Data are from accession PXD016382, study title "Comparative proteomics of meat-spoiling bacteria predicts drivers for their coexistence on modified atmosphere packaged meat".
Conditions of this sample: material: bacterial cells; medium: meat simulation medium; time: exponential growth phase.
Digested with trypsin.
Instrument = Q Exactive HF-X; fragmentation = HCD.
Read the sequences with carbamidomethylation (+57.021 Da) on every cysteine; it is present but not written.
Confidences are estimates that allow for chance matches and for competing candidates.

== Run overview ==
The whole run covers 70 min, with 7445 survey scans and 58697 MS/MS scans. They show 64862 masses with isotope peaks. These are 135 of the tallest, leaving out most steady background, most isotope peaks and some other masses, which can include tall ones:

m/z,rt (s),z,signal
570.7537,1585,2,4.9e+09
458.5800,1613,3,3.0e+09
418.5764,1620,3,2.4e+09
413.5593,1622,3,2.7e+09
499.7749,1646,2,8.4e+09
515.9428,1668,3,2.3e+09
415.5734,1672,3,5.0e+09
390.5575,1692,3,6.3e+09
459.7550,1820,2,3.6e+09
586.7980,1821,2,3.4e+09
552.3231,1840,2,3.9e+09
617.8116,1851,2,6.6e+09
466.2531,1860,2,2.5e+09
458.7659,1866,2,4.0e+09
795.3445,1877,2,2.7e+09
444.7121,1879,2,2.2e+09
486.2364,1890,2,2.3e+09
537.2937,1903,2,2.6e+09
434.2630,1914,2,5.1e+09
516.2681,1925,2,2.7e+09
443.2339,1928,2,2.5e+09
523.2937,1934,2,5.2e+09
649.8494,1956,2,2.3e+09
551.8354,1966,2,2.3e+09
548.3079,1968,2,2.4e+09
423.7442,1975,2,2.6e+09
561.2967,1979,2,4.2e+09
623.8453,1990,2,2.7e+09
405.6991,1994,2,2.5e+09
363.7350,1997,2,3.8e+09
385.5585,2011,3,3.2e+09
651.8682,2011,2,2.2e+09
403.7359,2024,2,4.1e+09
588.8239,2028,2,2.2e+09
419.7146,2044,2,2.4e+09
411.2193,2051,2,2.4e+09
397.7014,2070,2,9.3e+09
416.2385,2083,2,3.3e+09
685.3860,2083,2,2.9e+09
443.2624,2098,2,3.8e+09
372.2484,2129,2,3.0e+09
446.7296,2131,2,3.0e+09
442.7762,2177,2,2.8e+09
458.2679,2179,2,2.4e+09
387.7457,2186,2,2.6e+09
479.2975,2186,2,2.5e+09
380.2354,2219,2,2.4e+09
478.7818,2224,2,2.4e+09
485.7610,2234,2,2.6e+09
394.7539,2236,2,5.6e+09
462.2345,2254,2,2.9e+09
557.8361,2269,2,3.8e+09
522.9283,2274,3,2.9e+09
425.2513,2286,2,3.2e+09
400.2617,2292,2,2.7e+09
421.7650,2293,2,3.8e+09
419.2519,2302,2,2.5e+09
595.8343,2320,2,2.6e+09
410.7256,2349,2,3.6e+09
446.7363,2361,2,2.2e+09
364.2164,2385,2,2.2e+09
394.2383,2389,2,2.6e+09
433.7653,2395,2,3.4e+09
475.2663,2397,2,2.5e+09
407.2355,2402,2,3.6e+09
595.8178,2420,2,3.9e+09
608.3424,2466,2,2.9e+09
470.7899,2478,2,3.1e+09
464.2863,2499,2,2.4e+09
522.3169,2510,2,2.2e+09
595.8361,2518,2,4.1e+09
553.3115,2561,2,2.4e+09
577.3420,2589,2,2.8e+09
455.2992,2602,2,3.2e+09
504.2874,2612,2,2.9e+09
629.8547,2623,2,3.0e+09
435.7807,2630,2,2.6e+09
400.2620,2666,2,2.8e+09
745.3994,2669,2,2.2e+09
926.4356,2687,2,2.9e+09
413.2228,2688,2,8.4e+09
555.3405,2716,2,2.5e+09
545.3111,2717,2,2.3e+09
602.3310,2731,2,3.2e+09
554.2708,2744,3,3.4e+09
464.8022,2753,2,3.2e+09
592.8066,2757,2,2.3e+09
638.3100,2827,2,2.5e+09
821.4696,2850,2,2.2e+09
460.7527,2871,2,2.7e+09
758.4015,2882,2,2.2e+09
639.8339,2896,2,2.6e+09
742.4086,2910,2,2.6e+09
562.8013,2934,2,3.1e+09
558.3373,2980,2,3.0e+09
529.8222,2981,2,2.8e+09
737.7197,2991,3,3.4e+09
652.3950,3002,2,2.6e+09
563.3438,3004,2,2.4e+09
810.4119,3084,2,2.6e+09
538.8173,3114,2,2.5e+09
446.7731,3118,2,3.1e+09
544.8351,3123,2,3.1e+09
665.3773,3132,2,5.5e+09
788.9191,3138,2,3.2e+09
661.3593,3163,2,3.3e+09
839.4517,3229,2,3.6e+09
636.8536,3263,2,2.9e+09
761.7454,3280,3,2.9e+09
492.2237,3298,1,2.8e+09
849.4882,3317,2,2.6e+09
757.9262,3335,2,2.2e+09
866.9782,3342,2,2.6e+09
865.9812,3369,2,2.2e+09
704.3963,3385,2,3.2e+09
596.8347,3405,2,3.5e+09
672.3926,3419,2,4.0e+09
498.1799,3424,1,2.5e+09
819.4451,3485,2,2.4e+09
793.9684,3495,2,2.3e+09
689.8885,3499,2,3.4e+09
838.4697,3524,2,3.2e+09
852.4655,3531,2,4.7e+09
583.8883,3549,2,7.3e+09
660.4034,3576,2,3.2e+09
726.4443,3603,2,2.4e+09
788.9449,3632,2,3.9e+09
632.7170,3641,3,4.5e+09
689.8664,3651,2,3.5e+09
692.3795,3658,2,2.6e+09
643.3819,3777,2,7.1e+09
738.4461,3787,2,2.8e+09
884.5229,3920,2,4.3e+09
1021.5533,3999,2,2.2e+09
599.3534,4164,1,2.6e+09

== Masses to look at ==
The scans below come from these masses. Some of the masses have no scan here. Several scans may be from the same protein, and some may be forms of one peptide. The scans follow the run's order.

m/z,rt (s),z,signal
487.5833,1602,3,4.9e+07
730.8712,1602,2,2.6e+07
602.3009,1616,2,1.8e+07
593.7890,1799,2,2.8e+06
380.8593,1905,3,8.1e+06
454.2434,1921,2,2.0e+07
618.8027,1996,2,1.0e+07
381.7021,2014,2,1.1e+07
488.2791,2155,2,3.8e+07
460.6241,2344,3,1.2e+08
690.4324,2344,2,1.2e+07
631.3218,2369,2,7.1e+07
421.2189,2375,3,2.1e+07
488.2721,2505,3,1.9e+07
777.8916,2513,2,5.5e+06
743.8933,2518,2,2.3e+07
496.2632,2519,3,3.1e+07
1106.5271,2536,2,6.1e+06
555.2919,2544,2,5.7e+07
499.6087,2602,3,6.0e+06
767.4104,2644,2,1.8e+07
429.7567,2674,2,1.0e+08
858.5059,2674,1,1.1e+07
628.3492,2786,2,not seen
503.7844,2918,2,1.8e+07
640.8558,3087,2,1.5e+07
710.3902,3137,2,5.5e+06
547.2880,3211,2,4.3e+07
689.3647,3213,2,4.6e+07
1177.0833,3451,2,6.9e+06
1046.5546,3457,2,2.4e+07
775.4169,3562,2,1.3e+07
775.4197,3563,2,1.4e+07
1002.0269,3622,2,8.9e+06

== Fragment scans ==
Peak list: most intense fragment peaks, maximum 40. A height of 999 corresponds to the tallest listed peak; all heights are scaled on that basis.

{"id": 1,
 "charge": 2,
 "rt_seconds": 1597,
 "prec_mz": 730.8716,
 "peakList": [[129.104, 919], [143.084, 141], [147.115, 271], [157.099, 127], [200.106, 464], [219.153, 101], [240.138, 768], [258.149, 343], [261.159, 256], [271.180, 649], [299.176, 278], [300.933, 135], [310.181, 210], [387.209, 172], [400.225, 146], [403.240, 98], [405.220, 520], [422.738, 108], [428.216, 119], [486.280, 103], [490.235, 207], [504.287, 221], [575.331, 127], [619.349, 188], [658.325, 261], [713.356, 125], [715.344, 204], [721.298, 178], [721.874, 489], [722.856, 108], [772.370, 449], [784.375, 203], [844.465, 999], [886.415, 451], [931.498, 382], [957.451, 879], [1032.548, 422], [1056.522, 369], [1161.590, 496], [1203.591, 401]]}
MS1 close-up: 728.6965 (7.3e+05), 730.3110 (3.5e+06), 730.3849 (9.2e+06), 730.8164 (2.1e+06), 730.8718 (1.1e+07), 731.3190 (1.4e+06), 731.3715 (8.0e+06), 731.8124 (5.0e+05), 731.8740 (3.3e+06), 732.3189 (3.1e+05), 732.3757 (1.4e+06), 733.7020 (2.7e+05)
Sequence: EKFVANGGPAGGDGGK
Confidence: secure
Labelled peaks:
147.115,y1
261.159,y3
490.235,y6
658.325,y8
715.344,y9
772.370,y10
886.415,y11
957.451,y12
1056.522,y13
1203.591,y14
258.149,b2
405.220,b3
504.287,b4
575.331,b5
129.104,y1-H2O
240.138,b2-H2O
387.209,b3-H2O
486.280,b4-H2O
Likely interfering peptide: AAGVETSPQGSTVQK (2+, m/z 730.38): b2 143.084, b3 200.106, b4 299.176, y6 619.349, b8 713.356, y8 844.465, y9 931.498, y10 1032.548, y11 1161.590

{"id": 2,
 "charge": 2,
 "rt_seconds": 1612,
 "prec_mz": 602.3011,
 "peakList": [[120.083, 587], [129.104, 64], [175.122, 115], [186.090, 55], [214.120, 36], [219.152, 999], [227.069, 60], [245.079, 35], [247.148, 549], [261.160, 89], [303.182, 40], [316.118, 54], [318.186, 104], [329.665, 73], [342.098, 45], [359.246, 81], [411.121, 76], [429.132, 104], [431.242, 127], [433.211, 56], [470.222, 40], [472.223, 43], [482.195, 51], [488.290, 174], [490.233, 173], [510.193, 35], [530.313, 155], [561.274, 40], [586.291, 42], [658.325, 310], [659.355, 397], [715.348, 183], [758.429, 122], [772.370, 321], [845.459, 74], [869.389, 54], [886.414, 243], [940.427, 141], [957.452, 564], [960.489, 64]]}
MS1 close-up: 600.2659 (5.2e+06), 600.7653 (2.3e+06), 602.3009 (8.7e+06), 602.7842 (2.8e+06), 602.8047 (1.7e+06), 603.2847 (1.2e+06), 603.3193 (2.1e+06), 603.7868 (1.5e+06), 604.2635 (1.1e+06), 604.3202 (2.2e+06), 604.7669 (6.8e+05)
Against scan 1, the neutral mass is about 257.14 Da lighter. Shared peaks include that scan's y3, y6, y8, y9, y10, y11 and y12. Moved by the same mass: scan 1's b4 to 247.148 (b2 here), b5 to 318.186 (b3 here).
Sequence: FVANGGPAGGDGGK
Confidence: secure
Labelled peaks:
261.160,y3
433.211,y5
490.233,y6
561.274,y7
658.325,y8
329.665,y8++
715.348,y9
772.370,y10
886.414,y11
957.452,y12
247.148,b2
318.186,b3
129.104,y1-H2O
869.389,y11-NH3
940.427,y12-NH3
470.222,y12-H2O++
472.223,b5-NH3
219.152,a2
186.090,int. AN
120.083,immonium F
Likely interfering peptide: EDDSVEVQQR (2+, m/z 602.79): y1 175.122, b2 245.079, y2 303.182, y3 431.242, y4 530.313, y5 659.355, y6 758.429, y7 845.459, y8 960.489

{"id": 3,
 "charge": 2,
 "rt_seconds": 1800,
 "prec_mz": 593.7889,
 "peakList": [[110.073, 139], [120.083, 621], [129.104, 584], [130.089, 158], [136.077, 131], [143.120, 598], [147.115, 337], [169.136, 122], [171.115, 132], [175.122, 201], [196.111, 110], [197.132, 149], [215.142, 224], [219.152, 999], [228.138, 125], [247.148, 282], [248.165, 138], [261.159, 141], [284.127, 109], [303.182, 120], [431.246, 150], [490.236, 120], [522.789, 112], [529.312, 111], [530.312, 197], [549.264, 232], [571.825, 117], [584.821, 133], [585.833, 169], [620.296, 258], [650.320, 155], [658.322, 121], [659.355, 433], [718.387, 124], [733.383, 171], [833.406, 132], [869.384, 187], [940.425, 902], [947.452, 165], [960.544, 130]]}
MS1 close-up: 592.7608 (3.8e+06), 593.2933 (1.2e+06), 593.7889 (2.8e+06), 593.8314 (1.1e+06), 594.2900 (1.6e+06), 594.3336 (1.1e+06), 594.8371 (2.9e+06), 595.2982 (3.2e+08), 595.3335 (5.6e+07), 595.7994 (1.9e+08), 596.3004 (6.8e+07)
Sequence: FVAN[Ammonia-loss]GGPAGGDGGK
Confidence: uncertain
Labelled peaks:
147.115,y1
261.159,y3
490.236,y6
658.322,y8
869.384,y11
940.425,y12
247.148,b2
129.104,y1-H2O
130.089,y1-NH3
219.152,a2
120.083,immonium F

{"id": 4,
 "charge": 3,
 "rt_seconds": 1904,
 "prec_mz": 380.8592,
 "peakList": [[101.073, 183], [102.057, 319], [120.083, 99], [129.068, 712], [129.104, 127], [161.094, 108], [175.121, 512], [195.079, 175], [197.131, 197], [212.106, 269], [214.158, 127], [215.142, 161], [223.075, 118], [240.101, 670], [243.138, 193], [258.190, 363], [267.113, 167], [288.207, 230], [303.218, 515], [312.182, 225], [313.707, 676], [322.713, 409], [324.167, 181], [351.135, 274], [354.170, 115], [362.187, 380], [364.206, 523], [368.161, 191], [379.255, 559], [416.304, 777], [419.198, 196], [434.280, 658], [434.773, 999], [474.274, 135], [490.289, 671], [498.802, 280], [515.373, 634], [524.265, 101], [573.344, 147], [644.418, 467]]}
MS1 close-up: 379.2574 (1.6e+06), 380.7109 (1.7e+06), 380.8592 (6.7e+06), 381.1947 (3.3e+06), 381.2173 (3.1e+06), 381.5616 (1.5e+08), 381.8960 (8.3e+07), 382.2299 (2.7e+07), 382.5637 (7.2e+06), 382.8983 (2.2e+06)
Sequence: LGMVDTPDHR
Confidence: uncertain
Labelled peaks:
175.121,y1
312.182,y2
524.265,y4

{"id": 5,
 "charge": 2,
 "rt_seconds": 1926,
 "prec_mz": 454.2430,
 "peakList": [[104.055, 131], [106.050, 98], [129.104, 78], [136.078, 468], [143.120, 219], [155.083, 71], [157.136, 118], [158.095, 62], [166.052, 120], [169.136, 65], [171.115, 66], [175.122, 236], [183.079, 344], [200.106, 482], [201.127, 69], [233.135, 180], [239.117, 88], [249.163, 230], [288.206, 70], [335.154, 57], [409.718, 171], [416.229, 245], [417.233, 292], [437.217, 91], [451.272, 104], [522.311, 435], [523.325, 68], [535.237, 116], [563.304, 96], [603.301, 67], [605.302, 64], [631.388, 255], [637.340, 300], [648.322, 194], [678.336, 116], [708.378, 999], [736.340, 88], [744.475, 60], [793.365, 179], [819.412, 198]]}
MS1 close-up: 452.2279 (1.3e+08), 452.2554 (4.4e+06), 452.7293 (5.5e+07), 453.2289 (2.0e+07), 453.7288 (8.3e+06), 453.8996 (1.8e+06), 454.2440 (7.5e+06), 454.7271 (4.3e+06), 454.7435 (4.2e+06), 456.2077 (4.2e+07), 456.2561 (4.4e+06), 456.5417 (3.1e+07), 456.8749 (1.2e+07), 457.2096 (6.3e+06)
Sequence: AQADAYLR
Confidence: secure
Labelled peaks:
175.122,y1
288.206,y2
451.272,y3
522.311,y4
637.340,y5
708.378,y6
200.106,b2
158.095,y1-NH3
819.412,y7-NH3
409.718,y7-H2O++
183.079,b2-NH3
136.078,immonium Y

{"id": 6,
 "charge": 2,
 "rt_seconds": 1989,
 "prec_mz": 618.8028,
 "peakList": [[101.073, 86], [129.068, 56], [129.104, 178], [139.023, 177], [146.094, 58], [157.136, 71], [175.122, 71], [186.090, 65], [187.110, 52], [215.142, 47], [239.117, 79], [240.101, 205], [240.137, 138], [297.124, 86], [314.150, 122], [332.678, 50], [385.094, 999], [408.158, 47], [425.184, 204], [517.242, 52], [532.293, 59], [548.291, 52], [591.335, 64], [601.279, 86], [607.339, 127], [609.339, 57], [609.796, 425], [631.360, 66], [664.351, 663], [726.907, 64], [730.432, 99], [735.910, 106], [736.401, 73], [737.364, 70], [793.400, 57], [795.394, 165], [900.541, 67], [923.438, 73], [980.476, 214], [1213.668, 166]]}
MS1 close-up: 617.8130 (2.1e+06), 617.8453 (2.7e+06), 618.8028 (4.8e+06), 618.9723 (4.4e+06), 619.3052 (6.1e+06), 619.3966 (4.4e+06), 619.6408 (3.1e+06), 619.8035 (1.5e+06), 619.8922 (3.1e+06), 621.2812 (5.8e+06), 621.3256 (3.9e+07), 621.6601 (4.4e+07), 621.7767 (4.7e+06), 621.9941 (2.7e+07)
Sequence: QQGQMPGSTFR
Confidence: secure
Labelled peaks:
175.122,y1
664.351,y6
332.678,y6++
795.394,y7
980.476,y9
314.150,b3
239.117,b2-H2O
240.101,b2-NH3
297.124,b3-NH3
425.184,b4-NH3
101.073,a1
609.796,parent-H2O++
186.090,int. QG

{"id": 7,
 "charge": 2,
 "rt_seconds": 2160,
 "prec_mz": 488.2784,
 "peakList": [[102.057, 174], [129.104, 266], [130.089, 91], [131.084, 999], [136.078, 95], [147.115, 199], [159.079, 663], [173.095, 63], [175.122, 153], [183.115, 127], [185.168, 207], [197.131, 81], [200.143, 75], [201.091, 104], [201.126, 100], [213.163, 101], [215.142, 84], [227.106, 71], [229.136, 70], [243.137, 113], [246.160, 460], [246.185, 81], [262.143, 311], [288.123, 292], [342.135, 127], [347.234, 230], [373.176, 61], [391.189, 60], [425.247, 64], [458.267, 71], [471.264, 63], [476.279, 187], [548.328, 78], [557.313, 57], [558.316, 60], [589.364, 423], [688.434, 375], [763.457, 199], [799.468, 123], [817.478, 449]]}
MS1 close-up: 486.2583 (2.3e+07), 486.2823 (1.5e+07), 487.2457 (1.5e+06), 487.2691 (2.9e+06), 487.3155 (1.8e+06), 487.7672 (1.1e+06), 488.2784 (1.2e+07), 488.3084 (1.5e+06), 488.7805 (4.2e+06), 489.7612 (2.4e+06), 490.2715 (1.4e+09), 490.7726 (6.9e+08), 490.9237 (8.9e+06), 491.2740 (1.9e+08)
Sequence: SAEVLETVK
Confidence: secure
Labelled peaks:
147.115,y1
246.185,y2
347.234,y3
476.279,y4
589.364,y5
688.434,y6
817.478,y7
159.079,b2
288.123,b3
129.104,y1-H2O
130.089,y1-NH3
458.267,y4-H2O
799.468,y7-H2O
131.084,a2
173.095,int. AE-CO
183.115,int. TV-H2O
185.168,int. VL-CO
201.091,int. AE
201.126,int. TV
213.163,int. VL
215.142,int. LE-CO
243.137,int. LE
102.057,immonium E

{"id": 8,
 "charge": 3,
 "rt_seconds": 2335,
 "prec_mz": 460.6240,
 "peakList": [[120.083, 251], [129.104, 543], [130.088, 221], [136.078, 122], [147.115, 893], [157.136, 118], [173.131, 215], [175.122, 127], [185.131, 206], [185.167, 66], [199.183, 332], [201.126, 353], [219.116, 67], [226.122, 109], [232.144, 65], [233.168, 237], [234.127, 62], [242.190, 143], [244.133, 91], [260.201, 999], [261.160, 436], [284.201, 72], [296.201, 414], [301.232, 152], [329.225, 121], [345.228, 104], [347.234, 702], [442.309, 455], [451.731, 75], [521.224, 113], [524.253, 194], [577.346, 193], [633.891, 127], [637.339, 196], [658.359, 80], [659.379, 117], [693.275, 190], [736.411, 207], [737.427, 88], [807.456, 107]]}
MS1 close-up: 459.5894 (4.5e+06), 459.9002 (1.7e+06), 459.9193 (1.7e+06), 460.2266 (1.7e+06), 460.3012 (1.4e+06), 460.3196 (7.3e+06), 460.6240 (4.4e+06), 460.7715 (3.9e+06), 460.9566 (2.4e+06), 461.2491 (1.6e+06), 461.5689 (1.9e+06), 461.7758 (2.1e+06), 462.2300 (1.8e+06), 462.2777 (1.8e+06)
Sequence: LLERPQIVVANK
Confidence: probable
Labelled peaks:
147.115,y1
261.160,y2
577.346,y10++
633.891,y11++
129.104,y1-H2O
130.088,y1-NH3
244.133,y2-NH3
199.183,a2

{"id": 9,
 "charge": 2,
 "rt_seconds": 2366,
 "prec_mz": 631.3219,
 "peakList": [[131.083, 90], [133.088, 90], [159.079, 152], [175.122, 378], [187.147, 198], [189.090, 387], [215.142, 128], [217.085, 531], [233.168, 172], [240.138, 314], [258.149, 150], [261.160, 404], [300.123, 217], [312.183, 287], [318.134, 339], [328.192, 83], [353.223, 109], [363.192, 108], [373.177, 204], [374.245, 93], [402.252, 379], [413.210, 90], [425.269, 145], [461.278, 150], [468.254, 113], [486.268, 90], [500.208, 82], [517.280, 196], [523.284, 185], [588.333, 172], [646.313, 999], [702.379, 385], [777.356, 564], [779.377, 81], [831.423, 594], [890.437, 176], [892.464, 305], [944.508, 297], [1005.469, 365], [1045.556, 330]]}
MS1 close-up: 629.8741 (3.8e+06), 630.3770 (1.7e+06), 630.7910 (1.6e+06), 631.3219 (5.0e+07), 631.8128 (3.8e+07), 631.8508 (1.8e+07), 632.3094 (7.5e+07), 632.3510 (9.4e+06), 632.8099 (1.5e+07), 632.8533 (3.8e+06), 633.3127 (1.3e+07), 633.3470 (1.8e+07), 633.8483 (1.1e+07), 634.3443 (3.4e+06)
Sequence: SETLENYIHR
Confidence: secure
Labelled peaks:
175.122,y1
312.183,y2
425.269,y3
588.333,y4
702.379,y5
831.423,y6
944.508,y7
1045.556,y8
523.284,y8++
217.085,b2
318.134,b3
300.123,b3-H2O
413.210,b4-H2O
189.090,a2
187.147,int. TL-CO
215.142,int. TL

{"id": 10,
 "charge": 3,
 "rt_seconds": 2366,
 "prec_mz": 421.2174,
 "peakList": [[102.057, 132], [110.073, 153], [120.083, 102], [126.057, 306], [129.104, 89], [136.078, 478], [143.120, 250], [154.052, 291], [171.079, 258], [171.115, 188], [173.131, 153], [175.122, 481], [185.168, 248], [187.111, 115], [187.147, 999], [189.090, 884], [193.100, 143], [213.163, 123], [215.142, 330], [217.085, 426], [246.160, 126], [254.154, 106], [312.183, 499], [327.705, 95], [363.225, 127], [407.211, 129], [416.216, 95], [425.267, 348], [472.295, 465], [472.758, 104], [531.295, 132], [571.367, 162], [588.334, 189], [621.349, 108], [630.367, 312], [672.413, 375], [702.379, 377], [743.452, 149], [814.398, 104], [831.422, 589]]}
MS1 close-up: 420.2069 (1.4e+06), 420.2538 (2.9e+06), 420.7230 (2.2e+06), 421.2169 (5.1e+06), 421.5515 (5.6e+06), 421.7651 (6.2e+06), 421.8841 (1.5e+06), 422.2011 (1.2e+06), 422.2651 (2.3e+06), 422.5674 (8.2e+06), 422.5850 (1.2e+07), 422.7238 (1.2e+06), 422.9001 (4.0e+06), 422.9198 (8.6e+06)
Same neutral mass as scan 9, in a different charge state and at about the same time. Shared peaks include scan 9's b2, y1, y2, y3, y4, y5 and y6.
Sequence: SETLENYIHR
Confidence: secure
Labelled peaks:
175.122,y1
312.183,y2
425.267,y3
588.334,y4
702.379,y5
831.422,y6
416.216,y6++
472.758,y7++
217.085,b2
814.398,y6-NH3
407.211,y6-H2O++
189.090,a2
187.147,int. TL-CO
215.142,int. TL
102.057,immonium E
110.073,immonium H
136.078,immonium Y

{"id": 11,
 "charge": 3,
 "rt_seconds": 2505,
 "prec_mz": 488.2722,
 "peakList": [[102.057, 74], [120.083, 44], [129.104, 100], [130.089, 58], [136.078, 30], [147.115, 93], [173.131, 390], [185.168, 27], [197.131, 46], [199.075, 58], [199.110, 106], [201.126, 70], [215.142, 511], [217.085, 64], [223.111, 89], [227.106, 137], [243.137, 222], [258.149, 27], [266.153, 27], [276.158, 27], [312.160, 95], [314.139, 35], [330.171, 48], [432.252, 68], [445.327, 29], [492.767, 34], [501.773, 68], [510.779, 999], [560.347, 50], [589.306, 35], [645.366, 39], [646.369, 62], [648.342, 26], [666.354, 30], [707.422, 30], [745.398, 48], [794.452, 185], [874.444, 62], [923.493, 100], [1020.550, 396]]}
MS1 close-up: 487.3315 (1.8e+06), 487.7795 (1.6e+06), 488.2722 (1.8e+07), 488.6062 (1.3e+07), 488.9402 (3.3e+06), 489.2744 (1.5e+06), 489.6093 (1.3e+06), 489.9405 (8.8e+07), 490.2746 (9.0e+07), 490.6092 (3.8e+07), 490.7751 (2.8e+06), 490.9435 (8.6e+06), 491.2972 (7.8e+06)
Sequence: LESIPESFKGVEK
Confidence: secure
Labelled peaks:
147.115,y1
276.158,y2
432.252,y4
560.347,y5
707.422,y6
794.452,y7
923.493,y8
1020.550,y9
510.779,y9++
243.137,b2
330.171,b3
129.104,y1-H2O
130.089,y1-NH3
258.149,y2-H2O
501.773,y9-H2O++
666.354,y12-H2O++
312.160,b3-H2O
215.142,a2
173.131,int. SI-CO
199.075,int. ES-H2O
199.110,int. PE-CO
201.126,int. SI
217.085,int. ES
227.106,int. PE
314.139,int. PES
589.306,int. PESFK
102.057,immonium E
120.083,immonium F

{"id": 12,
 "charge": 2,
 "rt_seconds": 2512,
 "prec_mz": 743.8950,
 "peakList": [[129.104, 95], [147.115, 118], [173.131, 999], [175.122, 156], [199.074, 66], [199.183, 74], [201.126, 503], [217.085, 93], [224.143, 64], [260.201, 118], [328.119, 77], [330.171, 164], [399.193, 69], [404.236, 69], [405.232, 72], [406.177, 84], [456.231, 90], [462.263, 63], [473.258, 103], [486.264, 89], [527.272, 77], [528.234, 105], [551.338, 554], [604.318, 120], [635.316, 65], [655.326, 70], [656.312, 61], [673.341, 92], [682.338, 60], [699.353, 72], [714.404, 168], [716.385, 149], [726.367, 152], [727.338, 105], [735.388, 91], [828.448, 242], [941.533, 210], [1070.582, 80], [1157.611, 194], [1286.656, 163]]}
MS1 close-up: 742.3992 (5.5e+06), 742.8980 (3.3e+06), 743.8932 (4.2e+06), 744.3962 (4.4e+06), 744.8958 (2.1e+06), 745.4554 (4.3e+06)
Sequence: SIESELNYPGHIK
Confidence: secure
Labelled peaks:
147.115,y1
260.201,y2
551.338,y5
714.404,y6
828.448,y7
941.533,y8
1070.582,y9
1157.611,y10
1286.656,y11
201.126,b2
330.171,b3
129.104,y1-H2O
635.316,y11-NH3++
399.193,b4-H2O
528.234,b5-H2O
173.131,a2
199.074,int. ES-H2O
217.085,int. ES
405.232,int. PGHI

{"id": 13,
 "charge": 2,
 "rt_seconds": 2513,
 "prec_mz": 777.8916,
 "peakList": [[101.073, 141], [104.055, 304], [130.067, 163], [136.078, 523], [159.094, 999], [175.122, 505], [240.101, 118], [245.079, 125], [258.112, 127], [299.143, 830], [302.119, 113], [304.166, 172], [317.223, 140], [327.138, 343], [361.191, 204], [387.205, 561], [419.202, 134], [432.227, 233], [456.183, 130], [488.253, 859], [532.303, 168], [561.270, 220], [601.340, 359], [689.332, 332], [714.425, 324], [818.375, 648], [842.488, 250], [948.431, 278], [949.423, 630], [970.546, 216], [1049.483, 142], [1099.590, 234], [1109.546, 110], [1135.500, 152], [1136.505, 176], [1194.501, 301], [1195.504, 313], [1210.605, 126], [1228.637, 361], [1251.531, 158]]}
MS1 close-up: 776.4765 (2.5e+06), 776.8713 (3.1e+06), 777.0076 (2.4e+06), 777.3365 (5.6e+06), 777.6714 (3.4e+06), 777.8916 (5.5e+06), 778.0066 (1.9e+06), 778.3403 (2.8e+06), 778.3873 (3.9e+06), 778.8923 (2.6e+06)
Sequence: YYEEQQLITPDR
Confidence: probable
Labelled peaks:
175.122,y1
387.205,y3
488.253,y4
601.340,y5
714.425,y6
842.488,y7
970.546,y8
1099.590,y9
1228.637,y10
327.138,b2
456.183,b3
299.143,a2
240.101,int. EQ-H2O
258.112,int. EQ
101.073,immonium Q
136.078,immonium Y

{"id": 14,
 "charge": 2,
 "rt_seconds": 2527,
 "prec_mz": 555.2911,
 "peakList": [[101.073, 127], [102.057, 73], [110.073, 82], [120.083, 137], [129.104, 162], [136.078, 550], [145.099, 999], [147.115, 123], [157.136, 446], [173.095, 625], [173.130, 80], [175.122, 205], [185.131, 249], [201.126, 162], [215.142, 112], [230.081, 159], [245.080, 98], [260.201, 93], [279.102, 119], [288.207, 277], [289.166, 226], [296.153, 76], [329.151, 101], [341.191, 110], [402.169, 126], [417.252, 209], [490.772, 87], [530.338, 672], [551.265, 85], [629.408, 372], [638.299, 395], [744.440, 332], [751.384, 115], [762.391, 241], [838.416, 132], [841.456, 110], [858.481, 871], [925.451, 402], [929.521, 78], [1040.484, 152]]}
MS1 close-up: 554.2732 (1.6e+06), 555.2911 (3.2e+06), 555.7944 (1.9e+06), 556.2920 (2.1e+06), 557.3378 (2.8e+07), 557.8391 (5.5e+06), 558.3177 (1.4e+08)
Sequence: ALSSISFDNR
Confidence: secure
Labelled peaks:
175.122,y1
289.166,y2
551.265,y4
638.299,y5
751.384,y6
838.416,y7
925.451,y8
185.131,b2
341.191,b4-H2O
157.136,a2
120.083,immonium F

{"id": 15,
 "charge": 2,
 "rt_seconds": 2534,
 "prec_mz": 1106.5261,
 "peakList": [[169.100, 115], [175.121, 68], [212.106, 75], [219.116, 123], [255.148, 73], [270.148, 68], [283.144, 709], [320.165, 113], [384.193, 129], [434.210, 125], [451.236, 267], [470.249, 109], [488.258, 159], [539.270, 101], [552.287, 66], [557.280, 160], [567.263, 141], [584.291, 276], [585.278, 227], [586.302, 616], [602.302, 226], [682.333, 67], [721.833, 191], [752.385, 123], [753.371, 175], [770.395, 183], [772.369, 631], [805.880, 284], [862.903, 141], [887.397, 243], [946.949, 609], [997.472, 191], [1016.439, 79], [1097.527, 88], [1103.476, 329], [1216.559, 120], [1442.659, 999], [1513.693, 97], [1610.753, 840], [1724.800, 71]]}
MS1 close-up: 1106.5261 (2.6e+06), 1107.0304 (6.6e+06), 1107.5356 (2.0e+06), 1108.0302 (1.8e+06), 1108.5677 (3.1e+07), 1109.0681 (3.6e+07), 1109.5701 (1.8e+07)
Sequence: FATPANPAPEISEN[Deamidated]GEPGQER
Confidence: secure
Labelled peaks:
175.121,y1
586.302,y5
772.369,y7
887.397,y8
1016.439,y9
1103.476,y10
1216.559,y11
1442.659,y13
721.833,y13++
1513.693,y14
1610.753,y15
805.880,y15++
1724.800,y16
862.903,y16++
946.949,y18++
997.472,y19++
219.116,b2
320.165,b3
488.258,b5
602.302,b6
770.395,b8
470.249,b5-H2O
584.291,b6-H2O
585.278,b6-NH3
682.333,b7-NH3
752.385,b8-H2O
753.371,b8-NH3
1097.527,parent-H2O++
169.100,int. PA
212.106,int. NP
270.148,int. ATP
283.144,int. PAN
384.193,int. TPAN
451.236,int. PANPA

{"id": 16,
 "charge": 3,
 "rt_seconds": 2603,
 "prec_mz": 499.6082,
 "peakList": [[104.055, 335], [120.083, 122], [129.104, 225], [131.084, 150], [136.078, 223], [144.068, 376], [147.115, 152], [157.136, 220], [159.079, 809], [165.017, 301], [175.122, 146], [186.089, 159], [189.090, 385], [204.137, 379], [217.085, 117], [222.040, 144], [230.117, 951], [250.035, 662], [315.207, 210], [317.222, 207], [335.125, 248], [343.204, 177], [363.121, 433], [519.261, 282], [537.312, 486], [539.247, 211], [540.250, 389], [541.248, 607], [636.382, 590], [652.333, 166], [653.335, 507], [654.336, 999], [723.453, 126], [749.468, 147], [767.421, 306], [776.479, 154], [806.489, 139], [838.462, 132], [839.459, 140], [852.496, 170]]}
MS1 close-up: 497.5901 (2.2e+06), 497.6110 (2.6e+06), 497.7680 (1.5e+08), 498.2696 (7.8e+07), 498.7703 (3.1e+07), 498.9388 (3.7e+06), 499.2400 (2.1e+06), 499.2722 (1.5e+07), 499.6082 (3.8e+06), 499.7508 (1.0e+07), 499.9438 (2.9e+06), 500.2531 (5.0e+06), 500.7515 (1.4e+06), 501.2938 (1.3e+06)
Sequence: VIVHVIDMAGTEGR
Confidence: uncertain
Labelled peaks:
175.122,y1
519.261,y5
776.479,b7
104.055,immonium M

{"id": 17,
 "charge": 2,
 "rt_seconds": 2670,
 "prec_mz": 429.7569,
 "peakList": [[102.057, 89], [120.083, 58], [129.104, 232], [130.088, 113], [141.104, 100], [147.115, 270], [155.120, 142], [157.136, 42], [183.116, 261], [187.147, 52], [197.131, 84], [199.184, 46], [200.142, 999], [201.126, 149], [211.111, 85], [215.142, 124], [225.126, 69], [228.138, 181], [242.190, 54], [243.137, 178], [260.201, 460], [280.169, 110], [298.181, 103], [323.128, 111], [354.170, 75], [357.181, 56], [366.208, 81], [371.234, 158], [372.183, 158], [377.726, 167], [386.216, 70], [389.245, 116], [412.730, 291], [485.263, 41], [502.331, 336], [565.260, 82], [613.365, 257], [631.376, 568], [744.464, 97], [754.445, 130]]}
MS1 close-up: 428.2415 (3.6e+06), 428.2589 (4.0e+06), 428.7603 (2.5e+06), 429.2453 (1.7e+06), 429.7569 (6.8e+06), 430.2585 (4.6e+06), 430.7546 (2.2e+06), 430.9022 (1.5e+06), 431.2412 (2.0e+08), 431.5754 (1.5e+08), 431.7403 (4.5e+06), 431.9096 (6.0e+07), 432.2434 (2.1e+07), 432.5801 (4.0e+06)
Sequence: NLELELK
Confidence: secure
Labelled peaks:
147.115,y1
260.201,y2
389.245,y3
502.331,y4
631.376,y5
744.464,y6
228.138,b2
357.181,b3
129.104,y1-H2O
130.088,y1-NH3
242.190,y2-H2O
371.234,y3-H2O
613.365,y5-H2O
211.111,b2-NH3
200.142,a2
215.142,int. LE-CO
225.126,int. LE-H2O
243.137,int. LE
354.170,int. ELE-H2O
372.183,int. ELE
102.057,immonium E

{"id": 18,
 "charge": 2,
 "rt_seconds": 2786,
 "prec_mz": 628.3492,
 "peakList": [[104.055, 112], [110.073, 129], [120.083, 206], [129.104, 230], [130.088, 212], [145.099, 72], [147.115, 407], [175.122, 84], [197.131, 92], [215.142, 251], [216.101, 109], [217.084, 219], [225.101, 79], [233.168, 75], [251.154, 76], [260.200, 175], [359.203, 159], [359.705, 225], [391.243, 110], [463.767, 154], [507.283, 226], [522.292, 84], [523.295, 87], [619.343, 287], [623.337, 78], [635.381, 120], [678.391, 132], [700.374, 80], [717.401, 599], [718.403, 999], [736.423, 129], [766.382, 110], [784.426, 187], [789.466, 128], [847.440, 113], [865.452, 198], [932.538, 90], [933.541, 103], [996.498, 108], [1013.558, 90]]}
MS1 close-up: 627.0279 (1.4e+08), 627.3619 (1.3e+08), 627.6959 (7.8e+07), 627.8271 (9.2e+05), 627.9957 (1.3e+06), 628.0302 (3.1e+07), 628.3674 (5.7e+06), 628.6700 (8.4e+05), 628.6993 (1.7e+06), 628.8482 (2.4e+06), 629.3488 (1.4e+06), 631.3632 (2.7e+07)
Sequence: ELSHDIAVMIK
Confidence: secure
Labelled peaks:
147.115,y1
260.200,y2
391.243,y3
789.466,y7
463.767,y8++
1013.558,y9
507.283,y9++
766.382,b7
865.452,b8
996.498,b9
129.104,y1-H2O
130.088,y1-NH3
847.440,b8-H2O
215.142,a2
619.343,parent-H2O++
104.055,immonium M
110.073,immonium H

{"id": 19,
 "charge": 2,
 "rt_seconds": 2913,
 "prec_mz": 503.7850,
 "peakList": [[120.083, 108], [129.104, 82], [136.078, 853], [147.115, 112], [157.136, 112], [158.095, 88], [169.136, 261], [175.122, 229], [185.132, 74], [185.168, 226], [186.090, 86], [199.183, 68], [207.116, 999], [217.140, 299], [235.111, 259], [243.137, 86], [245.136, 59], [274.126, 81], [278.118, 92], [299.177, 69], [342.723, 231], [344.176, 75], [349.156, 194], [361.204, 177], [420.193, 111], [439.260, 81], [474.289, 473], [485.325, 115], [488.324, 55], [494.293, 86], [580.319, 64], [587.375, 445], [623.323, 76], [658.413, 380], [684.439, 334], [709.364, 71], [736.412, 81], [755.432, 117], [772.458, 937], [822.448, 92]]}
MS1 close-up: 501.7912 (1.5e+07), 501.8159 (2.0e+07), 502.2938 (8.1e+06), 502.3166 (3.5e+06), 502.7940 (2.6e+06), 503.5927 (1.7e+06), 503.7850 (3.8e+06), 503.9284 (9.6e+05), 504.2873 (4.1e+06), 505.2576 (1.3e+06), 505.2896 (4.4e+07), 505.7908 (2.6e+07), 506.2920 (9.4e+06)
Sequence: AYNAILWR
Confidence: secure
Labelled peaks:
175.122,y1
361.204,y2
474.289,y3
587.375,y4
658.413,y5
772.458,y6
235.111,b2
349.156,b3
420.193,b4
158.095,y1-NH3
344.176,y2-NH3
755.432,y6-NH3
207.116,a2
157.136,int. AI-CO
185.132,int. AI
186.090,int. NA
278.118,int. YN
299.177,int. NAI
136.078,immonium Y

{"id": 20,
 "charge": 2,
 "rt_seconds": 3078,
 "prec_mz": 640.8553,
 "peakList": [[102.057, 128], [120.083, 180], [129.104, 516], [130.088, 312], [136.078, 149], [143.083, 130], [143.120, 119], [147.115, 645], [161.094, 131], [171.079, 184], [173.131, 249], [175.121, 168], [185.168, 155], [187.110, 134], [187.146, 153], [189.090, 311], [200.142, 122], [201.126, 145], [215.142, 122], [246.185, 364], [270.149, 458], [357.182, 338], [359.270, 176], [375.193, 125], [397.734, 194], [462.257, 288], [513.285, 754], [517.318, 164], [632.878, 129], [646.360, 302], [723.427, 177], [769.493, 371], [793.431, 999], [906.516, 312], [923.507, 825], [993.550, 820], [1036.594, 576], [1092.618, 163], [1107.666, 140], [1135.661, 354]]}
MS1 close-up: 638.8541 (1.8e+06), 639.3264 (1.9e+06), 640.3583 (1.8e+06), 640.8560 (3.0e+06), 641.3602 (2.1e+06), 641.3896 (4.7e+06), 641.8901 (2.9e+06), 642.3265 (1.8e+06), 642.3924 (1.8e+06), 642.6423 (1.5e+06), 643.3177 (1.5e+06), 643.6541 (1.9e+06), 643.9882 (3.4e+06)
Sequence: STVSIFEQTIR
Confidence: secure
Labelled peaks:
175.121,y1
517.318,y4
646.360,y5
793.431,y6
906.516,y7
993.550,y8
1092.618,y9
189.090,b2
375.193,b4
171.079,b2-H2O
270.149,b3-H2O
357.182,b4-H2O
161.094,a2
102.057,immonium E
120.083,immonium F
Likely interfering peptide: RLQDPLAELVK (2+, m/z 641.39): y1 147.115, y2 246.185, y3 359.270, b4 513.285, b6 723.427, y7 769.493, b8 923.507, b9 1036.594, b10 1135.661

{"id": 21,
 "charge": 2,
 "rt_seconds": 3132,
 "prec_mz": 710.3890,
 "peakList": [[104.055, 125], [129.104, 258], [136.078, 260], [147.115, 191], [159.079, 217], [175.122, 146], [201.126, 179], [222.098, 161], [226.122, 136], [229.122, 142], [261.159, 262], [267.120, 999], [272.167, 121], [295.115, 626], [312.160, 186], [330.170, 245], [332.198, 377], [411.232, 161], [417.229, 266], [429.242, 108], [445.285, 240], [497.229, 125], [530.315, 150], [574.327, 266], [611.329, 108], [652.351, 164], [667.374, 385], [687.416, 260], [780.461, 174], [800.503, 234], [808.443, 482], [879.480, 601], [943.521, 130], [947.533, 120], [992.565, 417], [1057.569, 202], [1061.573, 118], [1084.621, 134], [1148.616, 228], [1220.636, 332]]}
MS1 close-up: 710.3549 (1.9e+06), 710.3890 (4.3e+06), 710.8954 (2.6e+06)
Sequence: TGLSNM[Oxidation]LLEIANK
Confidence: secure
Labelled peaks:
147.115,y1
261.159,y2
332.198,y3
445.285,y4
574.327,y5
687.416,y6
800.503,y7
947.533,y8
1061.573,y9
1148.616,y10
159.079,b2
272.167,b3
129.104,y1-H2O
1084.621,y10-CH4SO
104.055,immonium M
Likely interfering peptide: MYVCGPTVYNYIHIGNAR (3+, m/z 710.02): y1 175.122, b2 295.115, y4 417.229, y5 530.315, y6 667.374, y7 780.461, y8 943.521, y9 1057.569, y10 1220.636

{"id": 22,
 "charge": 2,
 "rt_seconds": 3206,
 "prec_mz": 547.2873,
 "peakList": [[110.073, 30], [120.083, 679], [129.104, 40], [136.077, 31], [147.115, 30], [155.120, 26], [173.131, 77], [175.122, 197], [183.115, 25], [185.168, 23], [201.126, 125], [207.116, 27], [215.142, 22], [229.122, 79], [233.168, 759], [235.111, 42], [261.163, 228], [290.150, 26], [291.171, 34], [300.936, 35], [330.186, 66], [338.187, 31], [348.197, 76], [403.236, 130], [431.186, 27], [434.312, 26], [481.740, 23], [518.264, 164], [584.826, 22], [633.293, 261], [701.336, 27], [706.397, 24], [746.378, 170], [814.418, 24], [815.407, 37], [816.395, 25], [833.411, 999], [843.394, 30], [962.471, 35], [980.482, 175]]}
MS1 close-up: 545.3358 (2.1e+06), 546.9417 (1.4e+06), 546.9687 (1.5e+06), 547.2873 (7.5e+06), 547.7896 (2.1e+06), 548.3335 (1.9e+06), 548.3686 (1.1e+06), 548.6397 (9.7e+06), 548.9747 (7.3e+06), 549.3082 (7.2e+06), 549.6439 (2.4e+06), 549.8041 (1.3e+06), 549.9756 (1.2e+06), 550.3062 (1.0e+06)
Sequence: LFSLDDIDR
Confidence: secure
Labelled peaks:
175.122,y1
290.150,y2
403.236,y3
518.264,y4
633.293,y5
746.378,y6
833.411,y7
980.482,y8
261.163,b2
348.197,b3
815.407,y7-H2O
962.471,y8-H2O
481.740,y8-H2O++
330.186,b3-H2O
233.168,a2
173.131,int. SL-CO
183.115,int. SL-H2O
201.126,int. SL
207.116,int. FS-CO
229.122,int. LD
235.111,int. FS
431.186,int. SLDD
120.083,immonium F

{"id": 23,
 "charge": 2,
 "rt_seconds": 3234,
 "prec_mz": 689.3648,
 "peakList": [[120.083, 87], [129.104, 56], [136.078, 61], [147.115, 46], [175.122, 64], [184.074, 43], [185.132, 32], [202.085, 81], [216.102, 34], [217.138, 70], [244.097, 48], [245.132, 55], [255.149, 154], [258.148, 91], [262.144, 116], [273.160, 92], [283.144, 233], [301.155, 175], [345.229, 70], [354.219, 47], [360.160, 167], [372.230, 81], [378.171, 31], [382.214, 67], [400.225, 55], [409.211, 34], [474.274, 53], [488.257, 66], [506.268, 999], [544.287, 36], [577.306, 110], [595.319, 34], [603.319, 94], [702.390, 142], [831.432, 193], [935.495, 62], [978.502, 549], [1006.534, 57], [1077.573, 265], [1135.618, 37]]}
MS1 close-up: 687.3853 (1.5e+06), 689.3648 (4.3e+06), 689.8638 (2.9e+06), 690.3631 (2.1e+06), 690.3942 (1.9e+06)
Sequence: GGSVVFEVEEGLR
Confidence: secure
Labelled peaks:
175.122,y1
345.229,y3
474.274,y4
603.319,y5
702.390,y6
831.432,y7
978.502,y8
1077.573,y9
202.085,b3
301.155,b4
400.225,b5
184.074,b3-H2O
283.144,b4-H2O
382.214,b5-H2O
273.160,a4
372.230,a5
120.083,immonium F

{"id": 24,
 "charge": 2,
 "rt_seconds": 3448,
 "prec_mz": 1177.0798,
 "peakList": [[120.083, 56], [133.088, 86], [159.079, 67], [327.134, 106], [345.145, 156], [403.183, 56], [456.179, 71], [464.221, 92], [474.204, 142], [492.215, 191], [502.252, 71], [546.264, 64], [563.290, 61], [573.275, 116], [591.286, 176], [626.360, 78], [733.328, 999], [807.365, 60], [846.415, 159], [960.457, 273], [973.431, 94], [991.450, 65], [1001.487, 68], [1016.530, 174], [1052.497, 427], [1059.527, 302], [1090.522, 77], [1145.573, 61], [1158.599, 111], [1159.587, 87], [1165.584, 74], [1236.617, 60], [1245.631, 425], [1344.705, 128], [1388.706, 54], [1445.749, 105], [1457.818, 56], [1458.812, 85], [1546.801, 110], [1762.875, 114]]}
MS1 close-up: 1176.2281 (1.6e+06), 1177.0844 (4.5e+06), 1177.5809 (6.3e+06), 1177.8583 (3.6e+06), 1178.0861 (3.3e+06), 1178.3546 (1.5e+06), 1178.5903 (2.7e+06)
Sequence: SAADFVSETTVSVVNLPNDEMK
Confidence: secure
Labelled peaks:
733.328,y6
846.415,y7
960.457,y8
1059.527,y9
1158.599,y10
1245.631,y11
1344.705,y12
1445.749,y13
1546.801,y14
1762.875,y16
159.079,b2
345.145,b4
492.215,b5
591.286,b6
807.365,b8
327.134,b4-H2O
474.204,b5-H2O
573.275,b6-H2O
991.450,b10-H2O
1090.522,b11-H2O
464.221,a5
563.290,a6
456.179,int. PNDE
120.083,immonium F

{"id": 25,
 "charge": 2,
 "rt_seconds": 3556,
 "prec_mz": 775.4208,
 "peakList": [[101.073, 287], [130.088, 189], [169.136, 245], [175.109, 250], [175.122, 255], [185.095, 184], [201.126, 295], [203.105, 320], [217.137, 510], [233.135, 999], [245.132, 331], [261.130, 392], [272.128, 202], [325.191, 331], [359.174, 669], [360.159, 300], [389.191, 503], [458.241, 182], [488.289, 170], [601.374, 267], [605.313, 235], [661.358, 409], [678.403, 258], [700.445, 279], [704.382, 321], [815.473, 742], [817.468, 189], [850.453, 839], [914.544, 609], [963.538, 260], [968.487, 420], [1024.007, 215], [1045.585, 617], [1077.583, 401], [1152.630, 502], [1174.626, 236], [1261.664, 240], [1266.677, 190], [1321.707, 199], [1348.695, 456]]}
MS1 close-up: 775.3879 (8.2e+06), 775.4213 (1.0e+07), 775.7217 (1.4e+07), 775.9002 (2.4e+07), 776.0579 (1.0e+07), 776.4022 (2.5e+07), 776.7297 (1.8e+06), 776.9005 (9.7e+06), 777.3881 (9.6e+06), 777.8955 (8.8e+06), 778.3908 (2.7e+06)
Sequence: EVPFNIGDGVSFIR
Confidence: probable
Labelled peaks:
175.122,y1
678.403,y6
850.453,y8
963.538,y9
1077.583,y10
1321.707,y12
661.358,y12++
201.126,a2
272.128,int. DGV
359.174,int. PFN
Likely interfering peptide: TTSSEMVDVLEAIR (2+, m/z 775.90): b2 203.105, y4 488.289, y5 601.374, y6 700.445, y7 815.473, y8 914.544, y9 1045.585, y10 1174.626, y11 1261.664, y12 1348.695

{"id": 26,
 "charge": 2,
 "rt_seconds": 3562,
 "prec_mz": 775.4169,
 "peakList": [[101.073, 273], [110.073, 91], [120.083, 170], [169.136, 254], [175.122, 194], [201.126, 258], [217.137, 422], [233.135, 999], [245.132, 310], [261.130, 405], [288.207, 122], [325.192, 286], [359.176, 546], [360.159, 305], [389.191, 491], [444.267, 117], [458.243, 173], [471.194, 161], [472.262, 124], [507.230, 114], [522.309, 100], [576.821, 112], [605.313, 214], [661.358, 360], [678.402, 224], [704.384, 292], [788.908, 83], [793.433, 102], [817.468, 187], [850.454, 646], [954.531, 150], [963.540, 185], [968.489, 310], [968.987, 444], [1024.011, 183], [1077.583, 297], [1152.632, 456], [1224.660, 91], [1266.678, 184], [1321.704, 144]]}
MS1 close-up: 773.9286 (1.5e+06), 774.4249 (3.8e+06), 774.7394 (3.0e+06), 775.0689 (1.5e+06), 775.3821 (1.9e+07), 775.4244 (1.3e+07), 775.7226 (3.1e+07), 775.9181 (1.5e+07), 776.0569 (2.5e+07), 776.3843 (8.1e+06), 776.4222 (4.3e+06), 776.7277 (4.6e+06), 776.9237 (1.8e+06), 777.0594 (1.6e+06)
The same precursor as scan 25 and at about the same time. Shared peaks include scan 25's y1, y6, y8, y9, y10, y12 and y12++.
Sequence: EVPFNIGDGVSFIR
Confidence: secure
Labelled peaks:
175.122,y1
288.207,y2
522.309,y4
678.402,y6
793.433,y7
850.454,y8
963.540,y9
1077.583,y10
1224.660,y11
1321.704,y12
661.358,y12++
201.126,a2
359.176,int. PFN
458.243,int. VPFN
472.262,int. PFNI
120.083,immonium F

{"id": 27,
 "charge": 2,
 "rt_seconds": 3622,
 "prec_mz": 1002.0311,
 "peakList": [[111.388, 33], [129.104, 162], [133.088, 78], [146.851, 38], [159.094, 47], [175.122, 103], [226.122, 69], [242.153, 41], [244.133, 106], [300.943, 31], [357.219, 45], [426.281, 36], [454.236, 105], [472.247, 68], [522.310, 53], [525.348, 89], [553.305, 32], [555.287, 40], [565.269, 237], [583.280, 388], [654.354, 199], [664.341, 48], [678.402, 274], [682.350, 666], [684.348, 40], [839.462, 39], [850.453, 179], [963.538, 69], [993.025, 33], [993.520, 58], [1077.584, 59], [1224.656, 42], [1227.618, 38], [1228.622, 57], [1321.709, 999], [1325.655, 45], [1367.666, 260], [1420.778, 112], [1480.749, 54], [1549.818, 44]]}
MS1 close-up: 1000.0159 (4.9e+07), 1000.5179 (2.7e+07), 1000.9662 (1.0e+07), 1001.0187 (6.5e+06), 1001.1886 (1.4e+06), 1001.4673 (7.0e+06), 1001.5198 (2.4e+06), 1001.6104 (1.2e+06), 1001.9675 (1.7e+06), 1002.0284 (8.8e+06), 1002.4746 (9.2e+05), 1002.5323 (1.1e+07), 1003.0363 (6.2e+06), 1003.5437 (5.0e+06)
Against scan 25, the neutral mass is about 453.22 Da heavier. Shared peaks include that scan's y1, y6, y8, y9, y10 and y12.
Sequence: [Gln->pyro-Glu]-QVDKEVPFNIGDGVSFIR
Confidence: secure
Labelled peaks:
175.122,y1
522.310,y4
678.402,y6
850.453,y8
963.538,y9
1077.584,y10
1224.656,y11
1321.709,y12
1420.778,y13
1549.818,y14
839.462,y15++
454.236,b4
583.280,b5
682.350,b6
1325.655,b12
565.269,b5-H2O
664.341,b6-H2O
555.287,a5
654.354,a6
993.025,parent-H2O++
993.520,parent-NH3++
244.133,int. DK
357.219,int. KEV
472.247,int. VDKE

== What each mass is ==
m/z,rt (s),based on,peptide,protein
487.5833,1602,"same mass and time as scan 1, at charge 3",EKFVANGGPAGGDGGK,obgE
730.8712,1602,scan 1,EKFVANGGPAGGDGGK,obgE
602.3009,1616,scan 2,FVANGGPAGGDGGK,obgE
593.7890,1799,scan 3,FVAN[Ammonia-loss]GGPAGGDGGK (only a guess),"obgE, if the peptide is right"
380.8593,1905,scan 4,LGMVDTPDHR (only a guess),"obgE, if the peptide is right"
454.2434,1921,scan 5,AQADAYLR,Lysozyme (A0A1D2L7R0)
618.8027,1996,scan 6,QQGQMPGSTFR,MerR family transcriptional regulator (A0A291C0R1)
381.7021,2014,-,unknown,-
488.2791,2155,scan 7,SAEVLETVK,lpdA
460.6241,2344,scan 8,LLERPQIVVANK,obgE
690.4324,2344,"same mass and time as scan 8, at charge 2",LLERPQIVVANK,obgE
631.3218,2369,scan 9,SETLENYIHR,rny
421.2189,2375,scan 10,SETLENYIHR,rny
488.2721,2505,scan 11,LESIPESFKGVEK,rny
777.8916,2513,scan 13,YYEEQQLITPDR,MerR family transcriptional regulator (A0A291C0R1)
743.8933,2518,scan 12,SIESELNYPGHIK,rny
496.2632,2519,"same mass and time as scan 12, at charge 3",SIESELNYPGHIK,rny
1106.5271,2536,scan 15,FATPANPAPEISEN[Deamidated]GEPGQER,obgE
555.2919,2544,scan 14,ALSSISFDNR,DUF2187 domain-containing protein (A0A1D2KIE5)
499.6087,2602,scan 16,VIVHVIDMAGTEGR (uncertain),"obgE, if the peptide is right"
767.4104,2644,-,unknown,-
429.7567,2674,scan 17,NLELELK,obgE
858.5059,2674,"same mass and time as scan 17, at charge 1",NLELELK,obgE
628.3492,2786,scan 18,ELSHDIAVMIK,rny
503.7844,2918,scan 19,AYNAILWR,Lysozyme (A0A1D2L7R0)
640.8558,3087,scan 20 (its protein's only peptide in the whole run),STVSIFEQTIR,ABC transporter permease (A0A1D2LNZ6) (rests on one peptide)
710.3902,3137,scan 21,TGLSNM[Oxidation]LLEIANK,obgE
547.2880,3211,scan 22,LFSLDDIDR,MerR family transcriptional regulator (A0A291C0R1)
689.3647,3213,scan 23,GGSVVFEVEEGLR,obgE
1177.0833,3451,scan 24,SAADFVSETTVSVVNLPNDEMK,rny
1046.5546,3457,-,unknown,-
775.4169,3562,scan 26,EVPFNIGDGVSFIR,DUF2187 domain-containing protein (A0A1D2KIE5)
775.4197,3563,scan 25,EVPFNIGDGVSFIR,DUF2187 domain-containing protein (A0A1D2KIE5)
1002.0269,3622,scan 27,[Gln->pyro-Glu]-QVDKEVPFNIGDGVSFIR,DUF2187 domain-containing protein (A0A1D2KIE5)

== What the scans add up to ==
- Scans 1, 2, 8, 15, 17, 21 and 23: 7 peptides of GTPase Obg (obgE, A0A2X0QI09). These scans cover residues 26-54, 130-157, 273-284 and 316-328 of its 428 residues. Scans 3, 4 and 16 may belong here too.
- Scans 5 and 19: 2 peptides of Lysozyme (CNY62_01420, A0A1D2L7R0). These scans cover residues 51-58 and 145-152 of its 279 residues.
- Scans 6, 13 and 22: 3 peptides of MerR family transcriptional regulator (CNY62_12175, A0A291C0R1). These scans cover residues 31-42, 49-57 and 108-118 of its 119 residues.
- Scans 9, 10, 11, 12, 18 and 24: 5 peptides of Ribonuclease Y (rny, A0A1D2LR56). These scans cover residues 166-176, 201-222, 435-444, 448-460 and 494-506 of its 520 residues.
- Scans 14, 25, 26 and 27: 3 peptides of DUF2187 domain-containing protein (BTBSAS_100007, A0A1D2KIE5). These scans cover residues 3-12 and 15-32 of its 74 residues.